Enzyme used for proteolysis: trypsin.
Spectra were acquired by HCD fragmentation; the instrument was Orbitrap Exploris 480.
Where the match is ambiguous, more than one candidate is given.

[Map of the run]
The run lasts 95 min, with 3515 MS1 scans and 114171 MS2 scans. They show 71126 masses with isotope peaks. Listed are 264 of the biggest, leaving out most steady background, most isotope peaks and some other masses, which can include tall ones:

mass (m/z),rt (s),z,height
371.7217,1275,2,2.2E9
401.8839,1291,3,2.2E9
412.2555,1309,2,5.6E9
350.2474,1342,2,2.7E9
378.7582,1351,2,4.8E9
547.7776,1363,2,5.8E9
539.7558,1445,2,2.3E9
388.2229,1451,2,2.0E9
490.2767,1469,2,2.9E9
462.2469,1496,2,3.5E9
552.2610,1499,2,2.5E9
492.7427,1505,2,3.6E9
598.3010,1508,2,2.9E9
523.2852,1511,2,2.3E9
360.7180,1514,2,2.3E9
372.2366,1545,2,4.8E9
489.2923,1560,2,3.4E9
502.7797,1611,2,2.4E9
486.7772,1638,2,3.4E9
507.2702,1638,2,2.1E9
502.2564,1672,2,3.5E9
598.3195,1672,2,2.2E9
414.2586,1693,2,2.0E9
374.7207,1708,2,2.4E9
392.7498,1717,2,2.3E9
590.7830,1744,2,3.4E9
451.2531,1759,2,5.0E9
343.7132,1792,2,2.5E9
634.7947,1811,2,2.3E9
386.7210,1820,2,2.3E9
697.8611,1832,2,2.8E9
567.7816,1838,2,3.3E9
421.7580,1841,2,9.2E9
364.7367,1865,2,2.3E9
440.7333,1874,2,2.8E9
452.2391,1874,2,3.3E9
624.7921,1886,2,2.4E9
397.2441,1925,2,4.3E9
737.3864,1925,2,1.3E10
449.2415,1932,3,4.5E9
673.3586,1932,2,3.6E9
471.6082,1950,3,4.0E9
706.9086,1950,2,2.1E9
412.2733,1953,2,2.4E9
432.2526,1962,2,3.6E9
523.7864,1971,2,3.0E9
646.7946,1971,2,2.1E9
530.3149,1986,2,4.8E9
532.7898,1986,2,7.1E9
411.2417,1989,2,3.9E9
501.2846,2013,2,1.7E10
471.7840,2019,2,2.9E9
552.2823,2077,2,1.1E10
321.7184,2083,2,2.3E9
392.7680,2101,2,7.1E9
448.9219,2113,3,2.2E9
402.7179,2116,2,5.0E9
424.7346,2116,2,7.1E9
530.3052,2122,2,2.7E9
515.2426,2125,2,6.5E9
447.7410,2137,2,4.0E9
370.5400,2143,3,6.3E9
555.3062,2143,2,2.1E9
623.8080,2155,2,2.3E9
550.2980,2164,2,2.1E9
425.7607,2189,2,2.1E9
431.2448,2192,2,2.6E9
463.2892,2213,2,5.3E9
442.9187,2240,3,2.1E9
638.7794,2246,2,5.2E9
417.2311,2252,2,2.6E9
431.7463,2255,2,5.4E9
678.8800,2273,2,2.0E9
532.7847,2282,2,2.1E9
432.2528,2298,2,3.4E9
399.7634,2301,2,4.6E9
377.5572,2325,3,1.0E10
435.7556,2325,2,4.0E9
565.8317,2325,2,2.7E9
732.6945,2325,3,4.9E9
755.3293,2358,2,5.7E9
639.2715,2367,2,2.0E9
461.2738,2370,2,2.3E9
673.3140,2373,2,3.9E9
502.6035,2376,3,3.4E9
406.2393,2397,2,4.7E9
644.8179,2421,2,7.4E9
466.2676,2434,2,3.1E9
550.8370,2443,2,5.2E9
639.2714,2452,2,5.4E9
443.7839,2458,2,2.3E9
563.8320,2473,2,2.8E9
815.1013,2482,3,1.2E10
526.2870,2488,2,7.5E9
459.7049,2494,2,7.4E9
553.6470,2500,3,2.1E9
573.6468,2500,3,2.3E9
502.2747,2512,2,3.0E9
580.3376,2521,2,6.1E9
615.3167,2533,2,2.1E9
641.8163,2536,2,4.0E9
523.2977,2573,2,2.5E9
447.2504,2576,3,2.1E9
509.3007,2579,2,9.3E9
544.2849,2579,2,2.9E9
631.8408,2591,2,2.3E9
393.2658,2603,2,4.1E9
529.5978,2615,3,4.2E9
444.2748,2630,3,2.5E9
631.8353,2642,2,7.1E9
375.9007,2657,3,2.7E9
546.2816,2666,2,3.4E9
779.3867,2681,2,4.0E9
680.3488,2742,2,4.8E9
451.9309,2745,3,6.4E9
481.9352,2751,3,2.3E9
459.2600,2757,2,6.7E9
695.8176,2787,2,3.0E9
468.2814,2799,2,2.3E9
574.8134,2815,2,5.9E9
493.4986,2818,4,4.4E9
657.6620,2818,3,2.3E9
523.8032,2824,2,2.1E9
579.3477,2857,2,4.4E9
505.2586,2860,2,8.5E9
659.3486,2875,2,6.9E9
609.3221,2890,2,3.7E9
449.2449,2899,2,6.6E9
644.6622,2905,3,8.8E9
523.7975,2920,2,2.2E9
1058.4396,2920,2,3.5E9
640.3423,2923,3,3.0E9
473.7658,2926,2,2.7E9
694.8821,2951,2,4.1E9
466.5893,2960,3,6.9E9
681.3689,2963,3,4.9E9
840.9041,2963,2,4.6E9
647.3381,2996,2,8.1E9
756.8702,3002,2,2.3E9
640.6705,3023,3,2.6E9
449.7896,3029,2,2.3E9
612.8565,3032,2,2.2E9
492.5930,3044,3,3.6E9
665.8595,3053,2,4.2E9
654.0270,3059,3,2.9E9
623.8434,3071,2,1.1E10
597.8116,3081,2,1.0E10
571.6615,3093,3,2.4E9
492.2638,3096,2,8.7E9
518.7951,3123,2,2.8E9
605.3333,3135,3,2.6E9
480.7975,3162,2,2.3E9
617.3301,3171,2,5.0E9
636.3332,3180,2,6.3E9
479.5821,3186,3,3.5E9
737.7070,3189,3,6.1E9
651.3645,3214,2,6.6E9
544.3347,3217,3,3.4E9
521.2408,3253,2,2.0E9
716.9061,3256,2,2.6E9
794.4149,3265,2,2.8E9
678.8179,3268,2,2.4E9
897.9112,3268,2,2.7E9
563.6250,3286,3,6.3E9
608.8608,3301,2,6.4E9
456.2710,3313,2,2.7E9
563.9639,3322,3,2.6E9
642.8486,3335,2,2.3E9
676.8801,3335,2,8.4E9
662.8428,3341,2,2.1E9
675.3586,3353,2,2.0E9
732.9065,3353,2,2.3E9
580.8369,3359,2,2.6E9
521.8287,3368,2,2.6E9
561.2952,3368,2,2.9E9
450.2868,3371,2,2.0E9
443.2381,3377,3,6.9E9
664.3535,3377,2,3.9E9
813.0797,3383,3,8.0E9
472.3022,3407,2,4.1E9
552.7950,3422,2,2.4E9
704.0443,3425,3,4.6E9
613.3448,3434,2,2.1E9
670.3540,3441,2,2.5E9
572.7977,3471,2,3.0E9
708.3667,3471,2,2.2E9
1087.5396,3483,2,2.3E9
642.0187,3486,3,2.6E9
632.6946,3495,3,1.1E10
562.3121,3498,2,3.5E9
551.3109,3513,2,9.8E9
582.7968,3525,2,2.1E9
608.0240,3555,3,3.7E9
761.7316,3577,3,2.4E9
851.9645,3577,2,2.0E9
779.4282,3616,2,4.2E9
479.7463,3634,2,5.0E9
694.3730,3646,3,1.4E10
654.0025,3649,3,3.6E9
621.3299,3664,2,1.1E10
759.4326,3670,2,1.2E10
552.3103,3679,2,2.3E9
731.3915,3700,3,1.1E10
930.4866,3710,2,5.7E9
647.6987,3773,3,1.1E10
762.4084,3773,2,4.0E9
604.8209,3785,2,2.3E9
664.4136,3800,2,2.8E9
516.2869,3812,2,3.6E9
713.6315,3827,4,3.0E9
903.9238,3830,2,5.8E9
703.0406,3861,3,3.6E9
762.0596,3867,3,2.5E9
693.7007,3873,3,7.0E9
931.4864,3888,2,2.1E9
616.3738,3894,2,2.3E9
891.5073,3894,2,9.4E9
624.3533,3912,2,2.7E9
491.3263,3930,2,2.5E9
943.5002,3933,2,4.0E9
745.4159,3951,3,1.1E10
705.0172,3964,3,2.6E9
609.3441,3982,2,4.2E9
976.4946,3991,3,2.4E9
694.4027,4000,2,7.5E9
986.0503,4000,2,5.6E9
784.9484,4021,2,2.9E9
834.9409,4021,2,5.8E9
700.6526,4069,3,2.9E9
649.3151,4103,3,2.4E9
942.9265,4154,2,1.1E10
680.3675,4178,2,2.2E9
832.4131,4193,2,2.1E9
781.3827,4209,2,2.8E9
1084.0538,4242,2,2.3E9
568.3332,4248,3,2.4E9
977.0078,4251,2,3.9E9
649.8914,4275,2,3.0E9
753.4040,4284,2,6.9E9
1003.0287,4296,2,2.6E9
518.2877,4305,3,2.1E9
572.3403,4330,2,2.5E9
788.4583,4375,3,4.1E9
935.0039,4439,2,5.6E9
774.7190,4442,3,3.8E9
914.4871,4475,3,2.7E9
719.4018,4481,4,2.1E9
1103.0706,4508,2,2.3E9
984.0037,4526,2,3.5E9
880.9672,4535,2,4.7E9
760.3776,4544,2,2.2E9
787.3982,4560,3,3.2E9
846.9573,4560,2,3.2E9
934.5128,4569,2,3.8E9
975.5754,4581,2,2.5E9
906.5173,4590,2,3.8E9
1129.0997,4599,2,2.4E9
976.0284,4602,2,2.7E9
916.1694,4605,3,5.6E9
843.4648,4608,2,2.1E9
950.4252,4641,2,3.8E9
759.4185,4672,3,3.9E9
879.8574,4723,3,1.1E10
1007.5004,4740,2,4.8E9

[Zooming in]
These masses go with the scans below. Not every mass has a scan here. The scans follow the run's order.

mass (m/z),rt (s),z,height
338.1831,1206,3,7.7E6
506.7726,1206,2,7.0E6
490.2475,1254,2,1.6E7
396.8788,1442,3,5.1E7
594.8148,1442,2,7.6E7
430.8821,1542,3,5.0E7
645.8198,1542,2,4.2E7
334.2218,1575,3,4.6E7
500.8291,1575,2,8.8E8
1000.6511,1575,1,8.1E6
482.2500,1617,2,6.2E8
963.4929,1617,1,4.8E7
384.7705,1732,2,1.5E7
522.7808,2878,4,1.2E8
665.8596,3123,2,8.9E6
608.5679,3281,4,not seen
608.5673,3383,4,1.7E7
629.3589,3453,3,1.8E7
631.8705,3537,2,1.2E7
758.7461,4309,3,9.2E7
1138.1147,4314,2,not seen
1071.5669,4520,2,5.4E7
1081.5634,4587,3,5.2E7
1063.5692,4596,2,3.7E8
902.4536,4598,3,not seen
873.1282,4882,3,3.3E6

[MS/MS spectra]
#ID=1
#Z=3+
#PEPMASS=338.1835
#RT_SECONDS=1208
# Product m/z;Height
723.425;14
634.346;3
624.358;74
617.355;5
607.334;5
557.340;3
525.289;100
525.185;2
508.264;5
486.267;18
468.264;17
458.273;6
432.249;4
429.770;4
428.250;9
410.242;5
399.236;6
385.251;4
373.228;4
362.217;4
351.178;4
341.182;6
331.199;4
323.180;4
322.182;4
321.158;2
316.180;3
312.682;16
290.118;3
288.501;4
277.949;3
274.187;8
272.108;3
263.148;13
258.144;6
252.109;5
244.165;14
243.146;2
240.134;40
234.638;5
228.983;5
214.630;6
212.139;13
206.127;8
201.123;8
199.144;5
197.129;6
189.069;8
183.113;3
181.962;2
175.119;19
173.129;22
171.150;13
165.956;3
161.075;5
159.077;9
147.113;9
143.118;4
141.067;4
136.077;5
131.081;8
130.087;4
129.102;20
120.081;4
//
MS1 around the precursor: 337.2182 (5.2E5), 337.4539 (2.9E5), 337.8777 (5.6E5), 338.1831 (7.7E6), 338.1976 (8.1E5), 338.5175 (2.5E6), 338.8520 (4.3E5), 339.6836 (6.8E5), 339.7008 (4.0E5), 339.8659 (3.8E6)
ID: MGTVVGGHVR [0.99]
Ion assignments:
y5 525.289
y6 624.358
internal GTV-H2O 240.134
internal TV-CO 173.129
y1 175.119
y4 468.264
y6²⁺ 312.682
y7 723.425
internal VV-CO 171.150
y5²⁺ 263.148
internal GT 159.077
internal GT-CO 131.081
b2 189.069
y3²⁺ 206.127
internal TV 201.123
y2 274.187
internal GTV 258.144
y5-NH3 508.264
a2 161.075
internal VV 199.144
y4²⁺ 234.638
y6-NH3 607.334
internal GGH 252.109
y7²⁺ 362.217
internal GT-H2O 141.067
internal VGGH 351.178
y9-H2O²⁺ 432.249
internal TV-H2O 183.113
b3-H2O 272.108
b3 290.118

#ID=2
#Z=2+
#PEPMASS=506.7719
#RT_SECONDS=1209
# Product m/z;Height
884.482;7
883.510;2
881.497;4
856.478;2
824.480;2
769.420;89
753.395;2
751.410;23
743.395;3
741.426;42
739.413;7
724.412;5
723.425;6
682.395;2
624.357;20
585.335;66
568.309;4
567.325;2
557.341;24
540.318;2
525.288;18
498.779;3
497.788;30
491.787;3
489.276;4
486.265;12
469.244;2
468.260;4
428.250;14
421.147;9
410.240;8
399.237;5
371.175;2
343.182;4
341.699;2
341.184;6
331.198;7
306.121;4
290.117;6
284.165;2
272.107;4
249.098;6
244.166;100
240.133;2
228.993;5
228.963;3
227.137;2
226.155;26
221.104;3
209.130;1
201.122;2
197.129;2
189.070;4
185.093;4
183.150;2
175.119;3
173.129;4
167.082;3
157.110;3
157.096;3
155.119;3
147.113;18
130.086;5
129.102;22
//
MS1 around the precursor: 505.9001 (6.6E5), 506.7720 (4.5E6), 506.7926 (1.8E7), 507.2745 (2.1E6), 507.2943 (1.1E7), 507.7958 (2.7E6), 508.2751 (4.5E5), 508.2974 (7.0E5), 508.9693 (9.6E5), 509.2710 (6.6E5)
Same neutral mass as scan 1, at another charge and at about the same time. Shared peaks include scan 1's b2, b3, y1, y4, y5, y6 and y7.
ID: MGTVVGGHVR [0.90]
Ion assignments:
y6 624.357
y5 525.288
b3 290.117
y7 723.425
y9 881.497
b3-H2O 272.107
b2 189.070
y4 468.260
y1 175.119
y1-H2O 157.110
b4-H2O 371.175
y8 824.480

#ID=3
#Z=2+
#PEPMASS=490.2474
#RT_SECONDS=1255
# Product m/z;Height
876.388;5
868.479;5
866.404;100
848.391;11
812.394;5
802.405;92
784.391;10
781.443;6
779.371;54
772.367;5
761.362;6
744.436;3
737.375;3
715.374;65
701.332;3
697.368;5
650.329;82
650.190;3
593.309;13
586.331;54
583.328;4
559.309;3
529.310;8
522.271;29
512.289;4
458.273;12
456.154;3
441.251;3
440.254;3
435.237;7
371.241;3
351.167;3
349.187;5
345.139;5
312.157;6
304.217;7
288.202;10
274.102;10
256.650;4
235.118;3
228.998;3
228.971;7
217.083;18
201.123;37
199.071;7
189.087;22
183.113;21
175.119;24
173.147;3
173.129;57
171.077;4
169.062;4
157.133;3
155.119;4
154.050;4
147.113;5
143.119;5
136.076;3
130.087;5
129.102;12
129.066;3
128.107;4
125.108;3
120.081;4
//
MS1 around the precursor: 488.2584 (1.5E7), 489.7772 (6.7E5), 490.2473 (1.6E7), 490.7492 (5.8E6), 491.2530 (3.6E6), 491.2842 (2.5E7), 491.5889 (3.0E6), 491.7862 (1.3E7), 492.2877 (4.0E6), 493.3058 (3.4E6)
ID: ISEGASM(ox)IR [0.99]
Ion assignments:
y8 866.404
y8-CH4SO 802.405
y6 650.329
y7-CH4SO 715.374
a2 173.129
y7 779.371
y6-CH4SO 586.331
b2 201.123
y4 522.271
y1 175.119
internal SE-CO 189.087
b2-H2O 183.113
internal SE 217.083
y5 593.309
y4-CH4SO 458.273
y8-H2O 848.391
y2 288.202
internal SEG 274.102
y5-CH4SO 529.310
internal SE-H2O 199.071
y3 435.237
b3-H2O 312.157
y7-H2O 761.362
internal SEGA 345.139
y3-CH4SO 371.241
internal GA 129.066

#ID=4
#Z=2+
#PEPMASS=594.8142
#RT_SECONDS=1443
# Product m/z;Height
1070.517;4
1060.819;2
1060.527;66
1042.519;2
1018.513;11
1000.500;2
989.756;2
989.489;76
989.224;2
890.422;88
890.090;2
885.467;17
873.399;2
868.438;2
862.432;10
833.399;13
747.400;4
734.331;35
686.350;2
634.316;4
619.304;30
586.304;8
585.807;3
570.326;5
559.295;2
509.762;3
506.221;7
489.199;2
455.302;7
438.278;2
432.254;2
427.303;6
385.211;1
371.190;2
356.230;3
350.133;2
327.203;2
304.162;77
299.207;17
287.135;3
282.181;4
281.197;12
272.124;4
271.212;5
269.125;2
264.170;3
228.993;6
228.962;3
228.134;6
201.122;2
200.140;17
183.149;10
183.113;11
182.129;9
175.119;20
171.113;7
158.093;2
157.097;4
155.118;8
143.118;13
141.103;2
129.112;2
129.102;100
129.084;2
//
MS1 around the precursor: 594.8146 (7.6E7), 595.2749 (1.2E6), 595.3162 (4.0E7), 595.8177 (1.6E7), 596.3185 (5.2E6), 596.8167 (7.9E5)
ID: KAVGVDLSDER [0.99]
Ion assignments:
internal VG-CO 129.102
y8 890.422
y2 304.162
y9 989.489
y10 1060.527
y6 734.331
y5 619.304
y1 175.119
b3 299.207
b2 200.140
b9 885.467
internal AV-CO 143.118
y7 833.399
b3-H2O 281.197
b2-NH3 183.113
b2-H2O 182.129
parent-NH3²⁺ 586.304
internal AV 171.113
y4 506.221
b5 455.302
internal AVG 228.134
a5 427.303
a3 271.212
b6 570.326
internal GVD 272.124
internal VG 157.097
b3-NH3 282.181
b4 356.230
parent-H2O²⁺ 585.807
y2-NH3 287.135
y1-NH3 158.093
y8-NH3 873.399
internal LS 201.122
y10-H2O 1042.519
internal AVGV 327.203
y4-NH3 489.199
b9-NH3 868.438
internal VGVD 371.190
immonium R 129.112
internal GVDL 385.211

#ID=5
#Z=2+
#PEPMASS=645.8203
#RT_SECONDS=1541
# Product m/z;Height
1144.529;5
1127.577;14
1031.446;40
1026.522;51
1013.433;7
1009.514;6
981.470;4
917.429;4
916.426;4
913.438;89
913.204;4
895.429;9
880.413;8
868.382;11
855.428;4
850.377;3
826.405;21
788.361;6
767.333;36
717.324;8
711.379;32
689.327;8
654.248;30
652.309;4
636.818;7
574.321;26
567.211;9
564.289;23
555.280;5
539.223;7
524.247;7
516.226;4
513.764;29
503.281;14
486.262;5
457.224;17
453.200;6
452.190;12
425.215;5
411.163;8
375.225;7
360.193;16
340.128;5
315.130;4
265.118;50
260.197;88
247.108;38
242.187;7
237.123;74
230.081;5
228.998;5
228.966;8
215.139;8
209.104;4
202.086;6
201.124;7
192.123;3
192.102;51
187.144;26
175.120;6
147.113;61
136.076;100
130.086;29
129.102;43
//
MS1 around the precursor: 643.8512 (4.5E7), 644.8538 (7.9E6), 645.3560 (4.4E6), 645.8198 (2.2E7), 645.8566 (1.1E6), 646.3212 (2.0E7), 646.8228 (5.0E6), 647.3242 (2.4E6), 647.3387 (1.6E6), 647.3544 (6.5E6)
ID: YTISDHAQDLK [0.99]
Ion assignments:
immonium Y 136.076
y8 913.438
y2 260.197
a2 237.123
y1 147.113
y9 1026.522
b2 265.118
y1-H2O 129.102
b9 1031.446
b2-H2O 247.108
y6 711.379
y1-NH3 130.086
y9²⁺ 513.764
internal TI-CO 187.144
y5 574.321
y10²⁺ 564.289
y7 826.405
y8²⁺ 457.224
b3-H2O 360.193
y4 503.281
y10 1127.577
internal DHAQ 452.190
y8-H2O 895.429
internal SDHA 411.163
b6 717.324
a6 689.327
internal TI 215.139
y2-H2O 242.187
y3 375.225
b9-H2O 1013.433
parent-H2O²⁺ 636.818
internal IS 201.124
b7 788.361
b10 1144.529
internal SDH 340.128
y10-H2O²⁺ 555.280
y4-NH3 486.262
internal AQD 315.130
b8 iso1 917.429
b8 916.426
b9²⁺ 516.226
internal HA 209.104

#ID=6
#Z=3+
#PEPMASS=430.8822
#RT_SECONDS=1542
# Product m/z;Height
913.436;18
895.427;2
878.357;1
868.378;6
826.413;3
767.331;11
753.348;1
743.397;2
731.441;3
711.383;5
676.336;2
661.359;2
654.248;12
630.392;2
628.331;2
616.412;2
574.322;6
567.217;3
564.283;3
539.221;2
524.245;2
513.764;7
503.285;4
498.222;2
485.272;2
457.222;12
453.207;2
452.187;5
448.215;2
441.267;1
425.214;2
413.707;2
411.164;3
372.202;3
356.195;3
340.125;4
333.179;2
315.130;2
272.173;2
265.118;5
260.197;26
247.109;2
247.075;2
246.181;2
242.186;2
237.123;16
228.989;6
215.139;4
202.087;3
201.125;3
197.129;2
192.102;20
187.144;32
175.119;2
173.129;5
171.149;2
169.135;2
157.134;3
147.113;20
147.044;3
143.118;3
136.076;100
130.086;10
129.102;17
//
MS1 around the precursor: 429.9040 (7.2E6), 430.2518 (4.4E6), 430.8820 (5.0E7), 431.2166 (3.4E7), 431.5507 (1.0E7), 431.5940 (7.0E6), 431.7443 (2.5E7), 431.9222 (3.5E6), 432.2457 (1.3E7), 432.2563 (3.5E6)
Same neutral mass as scan 5, at another charge and at about the same time. The peaks in common include scan 5's y4, y5, y6, y7, y8, y8²⁺, y9²⁺ and y10²⁺.
ID: YTISDHAQDLK [0.99]
Ion assignments:
immonium Y 136.076
internal TI-CO 187.144
y2 260.197
y1 147.113
y8 913.436
y1-H2O 129.102
a2 237.123
y8²⁺ 457.222
y1-NH3 130.086
y9²⁺ 513.764
y5 574.322
b2 265.118
internal DHAQ 452.187
y6 711.383
internal IS-CO 173.129
internal TI 215.139
internal SDH 340.125
y4 503.285
y6²⁺ 356.195
internal IS 201.125
internal SDHA 411.164
y7 826.413
y10²⁺ 564.283
y7²⁺ 413.707
y2-H2O 242.186
b2-H2O 247.109
y8-H2O²⁺ 448.215
internal AQD 315.130
internal TI-H2O 197.129
y8-H2O 895.427
y4-H2O 485.272
internal ISDH 453.207
parent-NH3³⁺ 425.214

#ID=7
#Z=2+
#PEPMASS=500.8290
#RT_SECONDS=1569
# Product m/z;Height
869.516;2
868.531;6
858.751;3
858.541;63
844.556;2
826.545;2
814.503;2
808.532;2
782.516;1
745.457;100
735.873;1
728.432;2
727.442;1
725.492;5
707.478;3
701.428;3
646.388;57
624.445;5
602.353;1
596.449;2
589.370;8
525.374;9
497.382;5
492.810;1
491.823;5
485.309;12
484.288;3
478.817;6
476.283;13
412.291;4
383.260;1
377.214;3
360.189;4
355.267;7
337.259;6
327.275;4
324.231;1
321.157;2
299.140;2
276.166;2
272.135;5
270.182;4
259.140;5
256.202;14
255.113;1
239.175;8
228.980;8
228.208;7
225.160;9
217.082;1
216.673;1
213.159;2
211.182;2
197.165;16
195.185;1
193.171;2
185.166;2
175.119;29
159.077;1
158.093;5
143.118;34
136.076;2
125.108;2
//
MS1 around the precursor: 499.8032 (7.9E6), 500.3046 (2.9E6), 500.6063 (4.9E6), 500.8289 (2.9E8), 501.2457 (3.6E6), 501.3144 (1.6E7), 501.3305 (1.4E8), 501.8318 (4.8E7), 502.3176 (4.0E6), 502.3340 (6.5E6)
ID: K(me)LVGIVTTR [0.90]
Ion assignments:
y7 745.457
y8 858.541
y6 646.388
y1 175.119
b2 256.202
y4 476.283
b5 525.374
y5 589.370
b2-NH3 239.175
b3 355.267
a2 228.208
b3-H2O 337.259
y1-NH3 158.093
a5 497.382
b6 624.445
b7 725.492
parent-H2O²⁺ 491.823
y2-NH3 259.140
b4 412.291
internal LVG 270.182
y3-NH3 360.189
a3 327.275
y3 377.214
b7-H2O 707.478
b8 826.545
internal LV-CO 185.166
b8-H2O 808.532
y2 276.166
y7-NH3 728.432
a6 596.449
internal LV 213.159
y7-H2O 727.442

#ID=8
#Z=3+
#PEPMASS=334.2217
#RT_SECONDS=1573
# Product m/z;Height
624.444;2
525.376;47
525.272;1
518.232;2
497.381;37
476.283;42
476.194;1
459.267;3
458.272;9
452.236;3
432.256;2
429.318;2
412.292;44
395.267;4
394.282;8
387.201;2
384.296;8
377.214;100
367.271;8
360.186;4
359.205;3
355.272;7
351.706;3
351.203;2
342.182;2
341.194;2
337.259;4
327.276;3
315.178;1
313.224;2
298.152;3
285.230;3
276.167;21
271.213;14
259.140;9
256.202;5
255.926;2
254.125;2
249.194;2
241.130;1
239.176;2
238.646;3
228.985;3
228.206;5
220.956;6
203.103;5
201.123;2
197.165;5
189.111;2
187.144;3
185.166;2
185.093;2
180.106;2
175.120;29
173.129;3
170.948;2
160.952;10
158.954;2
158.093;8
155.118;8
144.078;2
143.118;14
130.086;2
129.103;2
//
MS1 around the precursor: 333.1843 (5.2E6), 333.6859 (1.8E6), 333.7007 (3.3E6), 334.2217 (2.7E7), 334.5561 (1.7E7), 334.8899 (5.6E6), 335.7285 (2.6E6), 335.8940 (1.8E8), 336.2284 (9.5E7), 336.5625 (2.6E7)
Same neutral mass as scan 7, in a different charge state and at about the same time. Shared peaks include that scan's b3, b4, b5, b6, y1, y2, y3 and y4.
ID: K(me)LVGIVTTR [0.90]
Ion assignments:
y3 377.214
b5 525.376
b4 412.292
y4 476.283
a5 497.381
y1 175.120
y2 276.167
y4-H2O 458.272
y2-NH3 259.140
b4-H2O 394.282
a4 384.296
y1-NH3 158.093
b3 355.272
internal TT 203.103
b2 256.202
a2 228.206
b4-NH3 395.267
y3-NH3 360.186
b3-H2O 337.259
y4²⁺ 238.646
internal VT-CO 173.129
y3-H2O 359.205
a3 327.276
y3-H2O²⁺ 180.106
internal VT 201.123
b6 624.444
b2-NH3 239.176
y3²⁺ 189.111
internal TT-H2O 185.093

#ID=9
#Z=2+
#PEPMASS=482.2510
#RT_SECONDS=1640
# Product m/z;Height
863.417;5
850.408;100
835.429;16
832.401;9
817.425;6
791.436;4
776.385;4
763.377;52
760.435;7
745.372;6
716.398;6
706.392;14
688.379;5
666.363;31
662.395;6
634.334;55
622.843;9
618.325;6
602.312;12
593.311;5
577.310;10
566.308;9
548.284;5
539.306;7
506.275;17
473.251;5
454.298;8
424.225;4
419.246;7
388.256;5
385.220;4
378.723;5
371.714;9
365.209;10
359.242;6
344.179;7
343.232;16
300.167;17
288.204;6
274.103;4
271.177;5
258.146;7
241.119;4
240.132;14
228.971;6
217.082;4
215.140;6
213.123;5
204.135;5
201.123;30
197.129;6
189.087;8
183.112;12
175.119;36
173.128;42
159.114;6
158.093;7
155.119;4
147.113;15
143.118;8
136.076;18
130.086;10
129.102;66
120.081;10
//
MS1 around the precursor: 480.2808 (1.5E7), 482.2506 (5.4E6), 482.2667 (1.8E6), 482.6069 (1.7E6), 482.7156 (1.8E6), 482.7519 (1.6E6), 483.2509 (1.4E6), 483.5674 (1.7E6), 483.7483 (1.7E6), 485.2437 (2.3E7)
Relative to scan 3, the neutral mass is about 15.99 Da lighter. Recurring here: scan 3's b2, y1 and y2. Moved by the same mass: scan 3's y3 to 419.246, y4 to 506.275, y5 to 577.310, y6 to 634.334, y7 to 763.377.
ID: ISEGASMIR [0.99]
Ion assignments:
y8 850.408
y6 634.334
y7 763.377
a2 173.128
y1 175.119
b2 201.123
y4 506.275
b2-H2O 183.112
y5 577.310
y8-H2O 832.401
internal SE-CO 189.087
y1-NH3 158.093
y3 419.246
y2 288.204
y7-H2O 745.372
y2-NH3 271.177
internal SE 217.082
internal SEG 274.103

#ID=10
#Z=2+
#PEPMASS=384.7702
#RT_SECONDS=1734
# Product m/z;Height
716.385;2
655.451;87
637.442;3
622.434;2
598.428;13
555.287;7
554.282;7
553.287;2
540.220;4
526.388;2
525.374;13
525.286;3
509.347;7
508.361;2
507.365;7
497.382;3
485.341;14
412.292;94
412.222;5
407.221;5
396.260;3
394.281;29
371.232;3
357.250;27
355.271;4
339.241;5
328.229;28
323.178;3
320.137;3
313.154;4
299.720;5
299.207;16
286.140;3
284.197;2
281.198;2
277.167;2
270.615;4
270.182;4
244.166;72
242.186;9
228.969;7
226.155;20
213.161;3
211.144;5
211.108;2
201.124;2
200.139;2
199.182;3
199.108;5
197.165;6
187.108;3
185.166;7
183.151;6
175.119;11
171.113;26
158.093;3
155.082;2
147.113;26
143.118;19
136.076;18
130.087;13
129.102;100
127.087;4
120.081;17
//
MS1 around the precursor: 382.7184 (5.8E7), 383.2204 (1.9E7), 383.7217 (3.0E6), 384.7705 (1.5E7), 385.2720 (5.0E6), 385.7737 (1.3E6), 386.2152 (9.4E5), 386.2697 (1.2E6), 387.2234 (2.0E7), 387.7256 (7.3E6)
ID: IGIKLPK [0.99]
Ion assignments:
y1-H2O 129.102
b4 412.292
y6 655.451
y2 244.166
b4-H2O 394.281
y6²⁺ 328.229
y3 357.250
b2 171.113
y1 147.113
y2-H2O 226.155
a2 143.118
internal GIK 299.207
y4 485.341
y1-NH3 130.087
y5 598.428
b5 525.374
internal IK 242.186
b5-H2O 507.365
internal LP-CO 183.151
y5²⁺ 299.720
y3-H2O 339.241
internal LP 211.144
internal IKL 355.271
a5 497.382
b3 284.197
b6 622.434

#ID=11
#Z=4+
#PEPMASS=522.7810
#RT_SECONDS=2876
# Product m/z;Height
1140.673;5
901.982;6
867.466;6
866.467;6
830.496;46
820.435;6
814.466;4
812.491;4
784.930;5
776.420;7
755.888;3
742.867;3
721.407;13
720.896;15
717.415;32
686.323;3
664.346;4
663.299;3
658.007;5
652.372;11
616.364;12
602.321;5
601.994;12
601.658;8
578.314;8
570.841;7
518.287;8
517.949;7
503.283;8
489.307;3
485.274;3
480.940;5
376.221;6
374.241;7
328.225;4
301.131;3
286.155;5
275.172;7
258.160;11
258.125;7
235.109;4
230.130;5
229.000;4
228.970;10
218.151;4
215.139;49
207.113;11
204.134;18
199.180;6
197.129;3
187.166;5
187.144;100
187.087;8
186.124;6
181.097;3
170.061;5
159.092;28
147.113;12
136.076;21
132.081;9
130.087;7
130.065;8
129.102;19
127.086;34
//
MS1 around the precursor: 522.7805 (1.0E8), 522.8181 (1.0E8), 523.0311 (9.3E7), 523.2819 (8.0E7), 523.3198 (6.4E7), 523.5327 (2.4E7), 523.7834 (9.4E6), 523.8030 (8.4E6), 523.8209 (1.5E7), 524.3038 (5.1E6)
ID: VWAYQHYGIRPDILTAGK [0.99]
Ion assignments:
y7 717.415
immonium W 159.092
immonium Y 136.076
y1-H2O 129.102
y2 204.134
y13²⁺ 720.896
y1 147.113
y16³⁺ iso1 601.994
a2 258.160
y12²⁺ 652.372
y16³⁺ 601.658
y14-NH3²⁺ 776.420
y3 275.172
y1-NH3 130.087
y11²⁺ 570.841
y16²⁺ 901.982
y4 376.221
y2-H2O 186.124
y15²⁺ 866.467
b2 286.155
y13³⁺ 480.940
y14²⁺ 784.930
y11 1140.673
internal ILT 328.225
y8 814.466
y5 489.307

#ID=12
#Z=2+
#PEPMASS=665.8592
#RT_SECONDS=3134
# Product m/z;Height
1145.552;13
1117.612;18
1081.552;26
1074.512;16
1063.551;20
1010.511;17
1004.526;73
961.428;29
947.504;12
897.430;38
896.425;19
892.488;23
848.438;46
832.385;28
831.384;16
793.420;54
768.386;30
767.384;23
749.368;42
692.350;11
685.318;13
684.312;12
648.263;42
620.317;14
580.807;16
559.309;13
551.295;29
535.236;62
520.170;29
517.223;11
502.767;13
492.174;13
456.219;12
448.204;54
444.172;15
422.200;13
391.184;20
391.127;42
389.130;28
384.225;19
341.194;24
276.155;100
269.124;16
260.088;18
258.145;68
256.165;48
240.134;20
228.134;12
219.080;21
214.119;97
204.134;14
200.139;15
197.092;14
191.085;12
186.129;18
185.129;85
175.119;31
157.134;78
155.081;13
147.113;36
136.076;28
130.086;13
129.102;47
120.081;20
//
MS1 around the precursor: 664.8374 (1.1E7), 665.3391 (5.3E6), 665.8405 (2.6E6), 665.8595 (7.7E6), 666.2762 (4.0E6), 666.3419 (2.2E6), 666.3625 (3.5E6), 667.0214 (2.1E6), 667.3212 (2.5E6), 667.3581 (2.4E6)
ID: VNIGVVGHVDHGK [0.90]
Ion assignments:
b2 214.119
y10 1004.526
internal GVV 256.165
y1-H2O 129.102
y8 848.438
y7 749.368
y1 147.113
y3 341.194
b4 384.225
y11 1117.612
b2-NH3 197.092
y2 204.134
y1-NH3 130.086
y11²⁺ 559.309
y10²⁺ 502.767
y9 947.504
y4 456.219
y6 692.350

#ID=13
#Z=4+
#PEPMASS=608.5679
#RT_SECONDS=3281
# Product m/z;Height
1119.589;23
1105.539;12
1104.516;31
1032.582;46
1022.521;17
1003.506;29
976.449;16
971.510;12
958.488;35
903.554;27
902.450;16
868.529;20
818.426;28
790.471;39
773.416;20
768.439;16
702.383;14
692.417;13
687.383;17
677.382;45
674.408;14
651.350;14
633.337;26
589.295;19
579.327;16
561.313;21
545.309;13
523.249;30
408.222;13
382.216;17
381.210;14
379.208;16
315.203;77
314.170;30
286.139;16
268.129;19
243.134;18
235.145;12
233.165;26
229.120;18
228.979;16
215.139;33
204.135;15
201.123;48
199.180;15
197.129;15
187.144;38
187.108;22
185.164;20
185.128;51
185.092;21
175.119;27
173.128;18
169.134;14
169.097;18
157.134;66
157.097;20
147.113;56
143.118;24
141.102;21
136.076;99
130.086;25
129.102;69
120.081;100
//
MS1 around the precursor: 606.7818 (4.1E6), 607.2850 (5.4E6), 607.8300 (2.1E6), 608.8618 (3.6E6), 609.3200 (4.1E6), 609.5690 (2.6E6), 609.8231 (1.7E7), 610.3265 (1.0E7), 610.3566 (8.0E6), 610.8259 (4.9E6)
ID: LQHVTIPASDFTVEEIKN(deam)GFGK [0.90]
Ion assignments:
immonium F 120.081
y1-H2O 129.102
y1 147.113
y5 523.249
b18-H2O²⁺ 1003.506
y1-NH3 130.086
y2-NH3 187.108
b5-H2O 561.313
y9 1022.521
b3 379.208
b5 579.327
y2 204.135
y6 651.350
b6-H2O 674.408
y4 408.222
b6 692.417
b20-H2O²⁺ 1105.539

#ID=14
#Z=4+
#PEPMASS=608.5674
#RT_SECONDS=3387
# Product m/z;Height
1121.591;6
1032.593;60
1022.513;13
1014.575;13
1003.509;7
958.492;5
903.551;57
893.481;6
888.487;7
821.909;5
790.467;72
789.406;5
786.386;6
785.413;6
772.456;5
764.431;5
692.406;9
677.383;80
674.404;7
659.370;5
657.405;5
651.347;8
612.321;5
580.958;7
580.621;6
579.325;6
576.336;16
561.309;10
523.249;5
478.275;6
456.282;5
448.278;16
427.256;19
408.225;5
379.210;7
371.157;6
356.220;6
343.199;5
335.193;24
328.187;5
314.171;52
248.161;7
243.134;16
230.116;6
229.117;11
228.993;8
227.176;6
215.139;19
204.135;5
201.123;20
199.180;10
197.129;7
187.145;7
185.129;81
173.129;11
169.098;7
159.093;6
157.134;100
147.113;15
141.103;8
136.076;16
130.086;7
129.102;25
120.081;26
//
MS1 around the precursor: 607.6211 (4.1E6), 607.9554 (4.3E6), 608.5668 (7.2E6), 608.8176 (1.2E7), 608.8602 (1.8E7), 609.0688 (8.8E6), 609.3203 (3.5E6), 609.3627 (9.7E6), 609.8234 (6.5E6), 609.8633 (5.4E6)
Same precursor as scan 13, but 2 min later. Shared peaks include scan 13's b5, b6, y1, y2, y4, y5, y6 and y9.
ID: LQHVTIPASDFTVEEIKN(deam)GFGK [0.99]
Ion assignments:
immonium F 120.081
y1-H2O 129.102
y1 147.113
y9 1022.513
b5-H2O 561.309
b6 692.406
y6 651.347
b18-H2O²⁺ 1003.509
b6-H2O 674.404
b3 379.210
y16³⁺ iso1 580.958
y1-NH3 130.086
b5 579.325
y10 1121.591
b4 478.275
y14²⁺ 786.386
y16³⁺ 580.621
y8 893.481
y4 408.225
y15²⁺ 821.909
y7 764.431
y5 523.249
y2 204.135

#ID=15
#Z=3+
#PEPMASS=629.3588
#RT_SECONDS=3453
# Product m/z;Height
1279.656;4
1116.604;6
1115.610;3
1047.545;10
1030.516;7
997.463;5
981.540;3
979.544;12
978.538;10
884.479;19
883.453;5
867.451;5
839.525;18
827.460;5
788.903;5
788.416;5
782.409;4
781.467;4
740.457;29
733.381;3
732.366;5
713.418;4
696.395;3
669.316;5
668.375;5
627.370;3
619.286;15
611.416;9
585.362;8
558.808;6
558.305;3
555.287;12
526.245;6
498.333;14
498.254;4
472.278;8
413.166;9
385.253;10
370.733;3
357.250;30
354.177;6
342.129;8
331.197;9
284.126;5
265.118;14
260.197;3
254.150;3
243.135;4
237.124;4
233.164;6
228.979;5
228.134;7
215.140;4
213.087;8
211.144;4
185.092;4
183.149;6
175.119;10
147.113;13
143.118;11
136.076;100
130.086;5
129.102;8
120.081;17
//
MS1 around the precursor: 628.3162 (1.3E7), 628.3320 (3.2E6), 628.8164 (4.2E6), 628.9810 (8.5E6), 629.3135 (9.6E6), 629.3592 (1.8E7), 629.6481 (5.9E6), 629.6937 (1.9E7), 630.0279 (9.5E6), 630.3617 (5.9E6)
ID: IEK(me)LIDIYGNQLDPLK [0.85]
Ion assignments:
immonium Y 136.076
y3 357.250
y8 884.479
b7 839.525
b4 498.333
y1 147.113
y9 1047.545
b5 611.416
internal DP 213.087
y5 585.362
y1-H2O 129.102
y4 472.278
y9-NH3 1030.516
internal PL-CO 183.149
y8-NH3 867.451
y7 827.460
y1-NH3 130.086
a2 215.140
internal DP-CO 185.092
y6 713.418
b2 243.135
internal PL 211.144
y6-NH3 696.395
y2 260.197

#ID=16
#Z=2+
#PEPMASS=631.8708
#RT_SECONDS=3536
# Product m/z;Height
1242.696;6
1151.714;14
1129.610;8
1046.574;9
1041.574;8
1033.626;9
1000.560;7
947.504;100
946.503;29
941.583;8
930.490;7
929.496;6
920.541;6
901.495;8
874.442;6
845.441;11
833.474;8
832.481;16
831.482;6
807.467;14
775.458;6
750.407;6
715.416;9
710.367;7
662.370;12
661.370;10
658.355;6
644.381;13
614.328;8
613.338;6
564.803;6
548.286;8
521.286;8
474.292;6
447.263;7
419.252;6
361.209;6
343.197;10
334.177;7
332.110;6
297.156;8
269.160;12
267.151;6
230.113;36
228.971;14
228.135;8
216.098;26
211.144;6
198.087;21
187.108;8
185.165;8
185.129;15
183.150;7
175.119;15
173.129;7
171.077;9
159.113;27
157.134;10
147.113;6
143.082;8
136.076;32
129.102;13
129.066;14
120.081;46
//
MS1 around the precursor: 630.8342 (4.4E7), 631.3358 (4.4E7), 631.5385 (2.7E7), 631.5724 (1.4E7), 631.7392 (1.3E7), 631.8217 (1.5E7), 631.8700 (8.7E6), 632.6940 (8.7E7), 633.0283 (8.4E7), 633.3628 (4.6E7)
ID: TQLIYGIIVDK [0.99]
Ion assignments:
b2 230.113
immonium Y 136.076
y7 807.467
y1-H2O 129.102
b3 343.197
y9 1033.626
b6-H2O 658.355
y1 147.113
y8 920.541
y4 474.292
y3 361.209

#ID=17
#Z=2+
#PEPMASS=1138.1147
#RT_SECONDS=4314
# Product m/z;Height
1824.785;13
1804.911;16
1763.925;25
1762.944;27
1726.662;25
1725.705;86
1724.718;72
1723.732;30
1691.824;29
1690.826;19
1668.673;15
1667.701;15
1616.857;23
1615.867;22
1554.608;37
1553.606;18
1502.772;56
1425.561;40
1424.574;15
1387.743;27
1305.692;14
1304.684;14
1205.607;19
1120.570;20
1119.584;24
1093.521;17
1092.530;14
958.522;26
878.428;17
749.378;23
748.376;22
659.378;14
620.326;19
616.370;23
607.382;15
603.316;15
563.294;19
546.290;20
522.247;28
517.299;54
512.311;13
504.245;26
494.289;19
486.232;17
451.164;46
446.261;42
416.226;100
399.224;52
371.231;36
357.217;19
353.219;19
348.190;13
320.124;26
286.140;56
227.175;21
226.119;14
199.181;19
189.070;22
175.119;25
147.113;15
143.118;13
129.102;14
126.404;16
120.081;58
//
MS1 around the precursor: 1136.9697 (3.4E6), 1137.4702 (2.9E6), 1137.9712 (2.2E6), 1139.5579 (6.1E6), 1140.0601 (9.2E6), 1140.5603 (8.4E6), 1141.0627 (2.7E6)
ID: GIDLIFLN(deam)GTTGLGPALSKEEK with an M+1 precursor [0.80]
Ion assignments:
immonium F 120.081
b3 286.140
y15 1502.772
b4 399.224
a4 371.231
y14 1387.743
y9 958.522
y16 iso1 1616.857
y16 1615.867
y5 620.326
y1 147.113
b6 659.378
internal GPA 226.119
y1-H2O 129.102
b5 512.311
a2 143.118

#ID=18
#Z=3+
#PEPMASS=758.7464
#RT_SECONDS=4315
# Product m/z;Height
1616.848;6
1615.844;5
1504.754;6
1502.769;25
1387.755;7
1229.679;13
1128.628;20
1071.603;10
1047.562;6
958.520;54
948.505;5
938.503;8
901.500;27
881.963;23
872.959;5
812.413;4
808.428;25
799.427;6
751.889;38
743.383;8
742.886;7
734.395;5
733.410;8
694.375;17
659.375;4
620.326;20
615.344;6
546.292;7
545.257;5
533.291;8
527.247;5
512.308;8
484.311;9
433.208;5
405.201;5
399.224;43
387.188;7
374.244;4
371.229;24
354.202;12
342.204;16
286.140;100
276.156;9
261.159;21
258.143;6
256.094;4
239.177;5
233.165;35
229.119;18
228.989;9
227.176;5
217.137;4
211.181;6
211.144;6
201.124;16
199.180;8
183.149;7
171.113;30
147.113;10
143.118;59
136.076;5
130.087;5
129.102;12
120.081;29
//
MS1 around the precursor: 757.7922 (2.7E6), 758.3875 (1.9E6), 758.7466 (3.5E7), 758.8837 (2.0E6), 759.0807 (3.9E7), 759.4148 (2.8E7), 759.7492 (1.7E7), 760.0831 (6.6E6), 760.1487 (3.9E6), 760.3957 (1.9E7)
ID: GIDLIFLN(deam)GTTGLGPALSKEEK [0.99]
Ion assignments:
b3 286.140
a2 143.118
y9 958.520
b4 399.224
y15²⁺ 751.889
internal IF-CO 233.165
b2 171.113
immonium F 120.081
y8 901.500
y16²⁺ 808.428
y15 1502.769
a4 371.229
y17²⁺ 881.963
internal IF 261.159
y11 1128.628
y5 620.326
internal ID 229.119
y14²⁺ 694.375
internal IDL 342.204
internal LS 201.124
y12 1229.679
y1-H2O 129.102
y1 147.113
y10 1071.603
a5 484.311
y2 276.156
y15-NH3²⁺ 743.383
b5 512.308
y18²⁺ 938.503
y4 533.291
y6 733.410
internal LI-CO 199.180
y3-H2O 387.188
y15-H2O²⁺ 742.886
y14 1387.755
y12²⁺ 615.344
a3 258.143
y16 iso1 1616.848
y16-H2O²⁺ 799.427
y16 1615.844
internal FLN(deam)G 433.208
internal LI 227.176
y1-NH3 130.087
y3 405.201
y17-H2O²⁺ 872.959
b6 659.375
internal LIF 374.244

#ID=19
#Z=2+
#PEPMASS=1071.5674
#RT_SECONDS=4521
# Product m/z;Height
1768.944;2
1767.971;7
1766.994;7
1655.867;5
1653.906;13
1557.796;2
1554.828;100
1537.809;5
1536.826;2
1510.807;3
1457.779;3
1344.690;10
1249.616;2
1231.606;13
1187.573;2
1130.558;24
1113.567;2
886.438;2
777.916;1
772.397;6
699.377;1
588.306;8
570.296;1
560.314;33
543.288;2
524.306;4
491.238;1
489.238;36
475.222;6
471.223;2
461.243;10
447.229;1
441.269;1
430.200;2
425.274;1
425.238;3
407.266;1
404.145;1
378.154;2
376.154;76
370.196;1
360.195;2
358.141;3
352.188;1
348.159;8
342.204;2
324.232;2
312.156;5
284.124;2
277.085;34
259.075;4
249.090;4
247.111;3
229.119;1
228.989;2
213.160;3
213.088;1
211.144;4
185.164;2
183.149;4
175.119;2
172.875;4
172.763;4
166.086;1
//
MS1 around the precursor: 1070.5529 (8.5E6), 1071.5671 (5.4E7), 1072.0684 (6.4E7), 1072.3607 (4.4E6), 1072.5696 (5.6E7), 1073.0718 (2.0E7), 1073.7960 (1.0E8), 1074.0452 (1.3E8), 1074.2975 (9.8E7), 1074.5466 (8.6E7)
ID: unidentified

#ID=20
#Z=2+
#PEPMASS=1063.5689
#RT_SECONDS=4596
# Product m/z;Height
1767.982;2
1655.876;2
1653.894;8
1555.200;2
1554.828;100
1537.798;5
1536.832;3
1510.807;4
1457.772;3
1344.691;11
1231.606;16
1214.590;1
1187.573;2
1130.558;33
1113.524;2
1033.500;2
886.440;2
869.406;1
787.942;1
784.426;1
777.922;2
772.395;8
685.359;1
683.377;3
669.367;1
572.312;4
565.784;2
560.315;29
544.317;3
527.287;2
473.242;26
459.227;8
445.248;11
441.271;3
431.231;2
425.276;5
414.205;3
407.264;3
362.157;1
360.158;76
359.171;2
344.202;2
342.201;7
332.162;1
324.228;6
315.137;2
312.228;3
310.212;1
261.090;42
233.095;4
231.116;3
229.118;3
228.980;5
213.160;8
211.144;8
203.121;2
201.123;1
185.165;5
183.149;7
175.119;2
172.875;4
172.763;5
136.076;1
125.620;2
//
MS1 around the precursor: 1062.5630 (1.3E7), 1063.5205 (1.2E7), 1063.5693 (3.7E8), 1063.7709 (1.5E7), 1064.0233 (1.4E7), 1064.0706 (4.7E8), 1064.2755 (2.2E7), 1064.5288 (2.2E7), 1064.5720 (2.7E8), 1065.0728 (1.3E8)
ID: unassigned

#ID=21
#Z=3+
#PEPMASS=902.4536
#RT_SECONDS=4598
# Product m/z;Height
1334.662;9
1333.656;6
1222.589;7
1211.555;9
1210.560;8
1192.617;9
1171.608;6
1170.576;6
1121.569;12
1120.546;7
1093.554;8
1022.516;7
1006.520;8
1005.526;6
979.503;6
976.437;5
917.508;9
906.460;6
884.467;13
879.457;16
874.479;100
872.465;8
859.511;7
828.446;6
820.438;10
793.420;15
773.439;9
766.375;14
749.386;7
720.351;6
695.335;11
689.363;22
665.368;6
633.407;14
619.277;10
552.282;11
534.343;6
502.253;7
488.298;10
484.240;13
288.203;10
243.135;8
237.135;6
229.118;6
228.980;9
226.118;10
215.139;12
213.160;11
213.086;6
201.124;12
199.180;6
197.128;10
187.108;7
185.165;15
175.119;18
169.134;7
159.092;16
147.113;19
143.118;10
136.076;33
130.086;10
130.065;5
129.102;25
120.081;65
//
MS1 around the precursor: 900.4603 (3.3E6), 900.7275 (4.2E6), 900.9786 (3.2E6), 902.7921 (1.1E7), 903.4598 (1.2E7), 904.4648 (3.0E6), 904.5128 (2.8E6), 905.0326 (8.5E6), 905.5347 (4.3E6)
ID: VHLIAVPEFAFGAMENWGAITFRE [0.90]
Ion assignments:
immonium F 120.081
immonium W 159.092
y7 793.420
b6 633.407
y4 552.282
y3²⁺ 226.118
b22-H2O²⁺ 1192.617
y9 1093.554
b8 859.511
y10 1222.589
b5 534.343
y5 665.368
b2 237.135
y8 979.503

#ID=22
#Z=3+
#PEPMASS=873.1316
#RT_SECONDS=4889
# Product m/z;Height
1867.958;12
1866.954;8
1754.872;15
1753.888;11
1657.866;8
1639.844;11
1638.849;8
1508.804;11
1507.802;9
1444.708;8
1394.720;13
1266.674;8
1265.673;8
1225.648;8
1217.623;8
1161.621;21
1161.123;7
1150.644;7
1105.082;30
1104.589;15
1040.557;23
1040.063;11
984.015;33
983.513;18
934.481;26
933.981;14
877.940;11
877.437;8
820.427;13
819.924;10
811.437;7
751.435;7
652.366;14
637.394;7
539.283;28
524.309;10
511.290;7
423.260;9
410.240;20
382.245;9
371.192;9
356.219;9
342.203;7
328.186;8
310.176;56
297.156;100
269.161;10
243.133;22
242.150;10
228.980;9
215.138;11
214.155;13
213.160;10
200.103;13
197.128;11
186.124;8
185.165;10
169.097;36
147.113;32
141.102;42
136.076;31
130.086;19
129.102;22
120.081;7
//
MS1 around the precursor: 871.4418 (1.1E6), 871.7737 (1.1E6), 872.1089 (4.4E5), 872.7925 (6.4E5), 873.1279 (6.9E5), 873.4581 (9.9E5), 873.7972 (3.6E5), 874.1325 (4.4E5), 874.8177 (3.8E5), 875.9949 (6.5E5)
ID: PAQLEIVLDMLEDELRDITIYK [0.99]
Ion assignments:
b3 297.156
y2 310.176
a2 141.102
b2 169.097
y16²⁺ iso1 984.015
y1 147.113
immonium Y 136.076
b5 539.283
y15²⁺ iso1 934.481
y17²⁺ iso1 1040.557
y1-H2O 129.102
internal LE 243.133
b4 410.240
y1-NH3 130.086
y16²⁺ 983.513
b6 652.366
y15²⁺ 933.981
internal AQ 200.103
internal QL-CO 214.155
y11 1394.720
y13²⁺ iso1 820.427
y15 iso1 1867.958
y14²⁺ iso1 877.940
y13 iso1 1639.844
internal IT-H2O 197.128
y17²⁺ 1040.063
internal IT 215.138
y12 iso1 1508.804
y13²⁺ 819.924
internal QL 242.150
internal IV 213.160
y4 524.309
a3 269.161
internal IV-CO 185.165
internal LEI 356.219
y3 423.260
y12 1507.802
a4 382.245
internal QLE 371.192
internal VLD 328.186
y10 iso1 1266.674
y10 1265.673
y13 1638.849
y15 1866.954
y14²⁺ 877.437
b7 751.435
y9 1150.644
internal EIV 342.203
y5 637.394
a5 511.290
y19²⁺ 1161.123

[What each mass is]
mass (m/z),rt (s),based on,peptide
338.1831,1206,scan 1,MGTVVGGHVR
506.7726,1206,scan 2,MGTVVGGHVR
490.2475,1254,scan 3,ISEGASM(ox)IR
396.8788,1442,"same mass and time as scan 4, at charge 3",KAVGVDLSDER
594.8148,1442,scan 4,KAVGVDLSDER
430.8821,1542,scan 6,YTISDHAQDLK
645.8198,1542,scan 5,YTISDHAQDLK
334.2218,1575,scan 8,K(me)LVGIVTTR
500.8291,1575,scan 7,K(me)LVGIVTTR
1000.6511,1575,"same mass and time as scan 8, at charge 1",K(me)LVGIVTTR
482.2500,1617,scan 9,ISEGASMIR
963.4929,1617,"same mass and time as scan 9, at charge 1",ISEGASMIR
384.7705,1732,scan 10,IGIKLPK
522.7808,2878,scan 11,VWAYQHYGIRPDILTAGK
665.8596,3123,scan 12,VNIGVVGHVDHGK
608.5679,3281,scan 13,LQHVTIPASDFTVEEIKN(deam)GFGK
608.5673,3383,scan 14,LQHVTIPASDFTVEEIKN(deam)GFGK
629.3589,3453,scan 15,IEK(me)LIDIYGNQLDPLK
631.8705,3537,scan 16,TQLIYGIIVDK
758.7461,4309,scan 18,GIDLIFLN(deam)GTTGLGPALSKEEK
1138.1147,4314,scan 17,GIDLIFLN(deam)GTTGLGPALSKEEK with an M+1 precursor (uncertain)
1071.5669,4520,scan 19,unlabelled
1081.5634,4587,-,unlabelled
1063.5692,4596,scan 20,unlabelled
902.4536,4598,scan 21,VHLIAVPEFAFGAMENWGAITFRE
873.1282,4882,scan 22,PAQLEIVLDMLEDELRDITIYK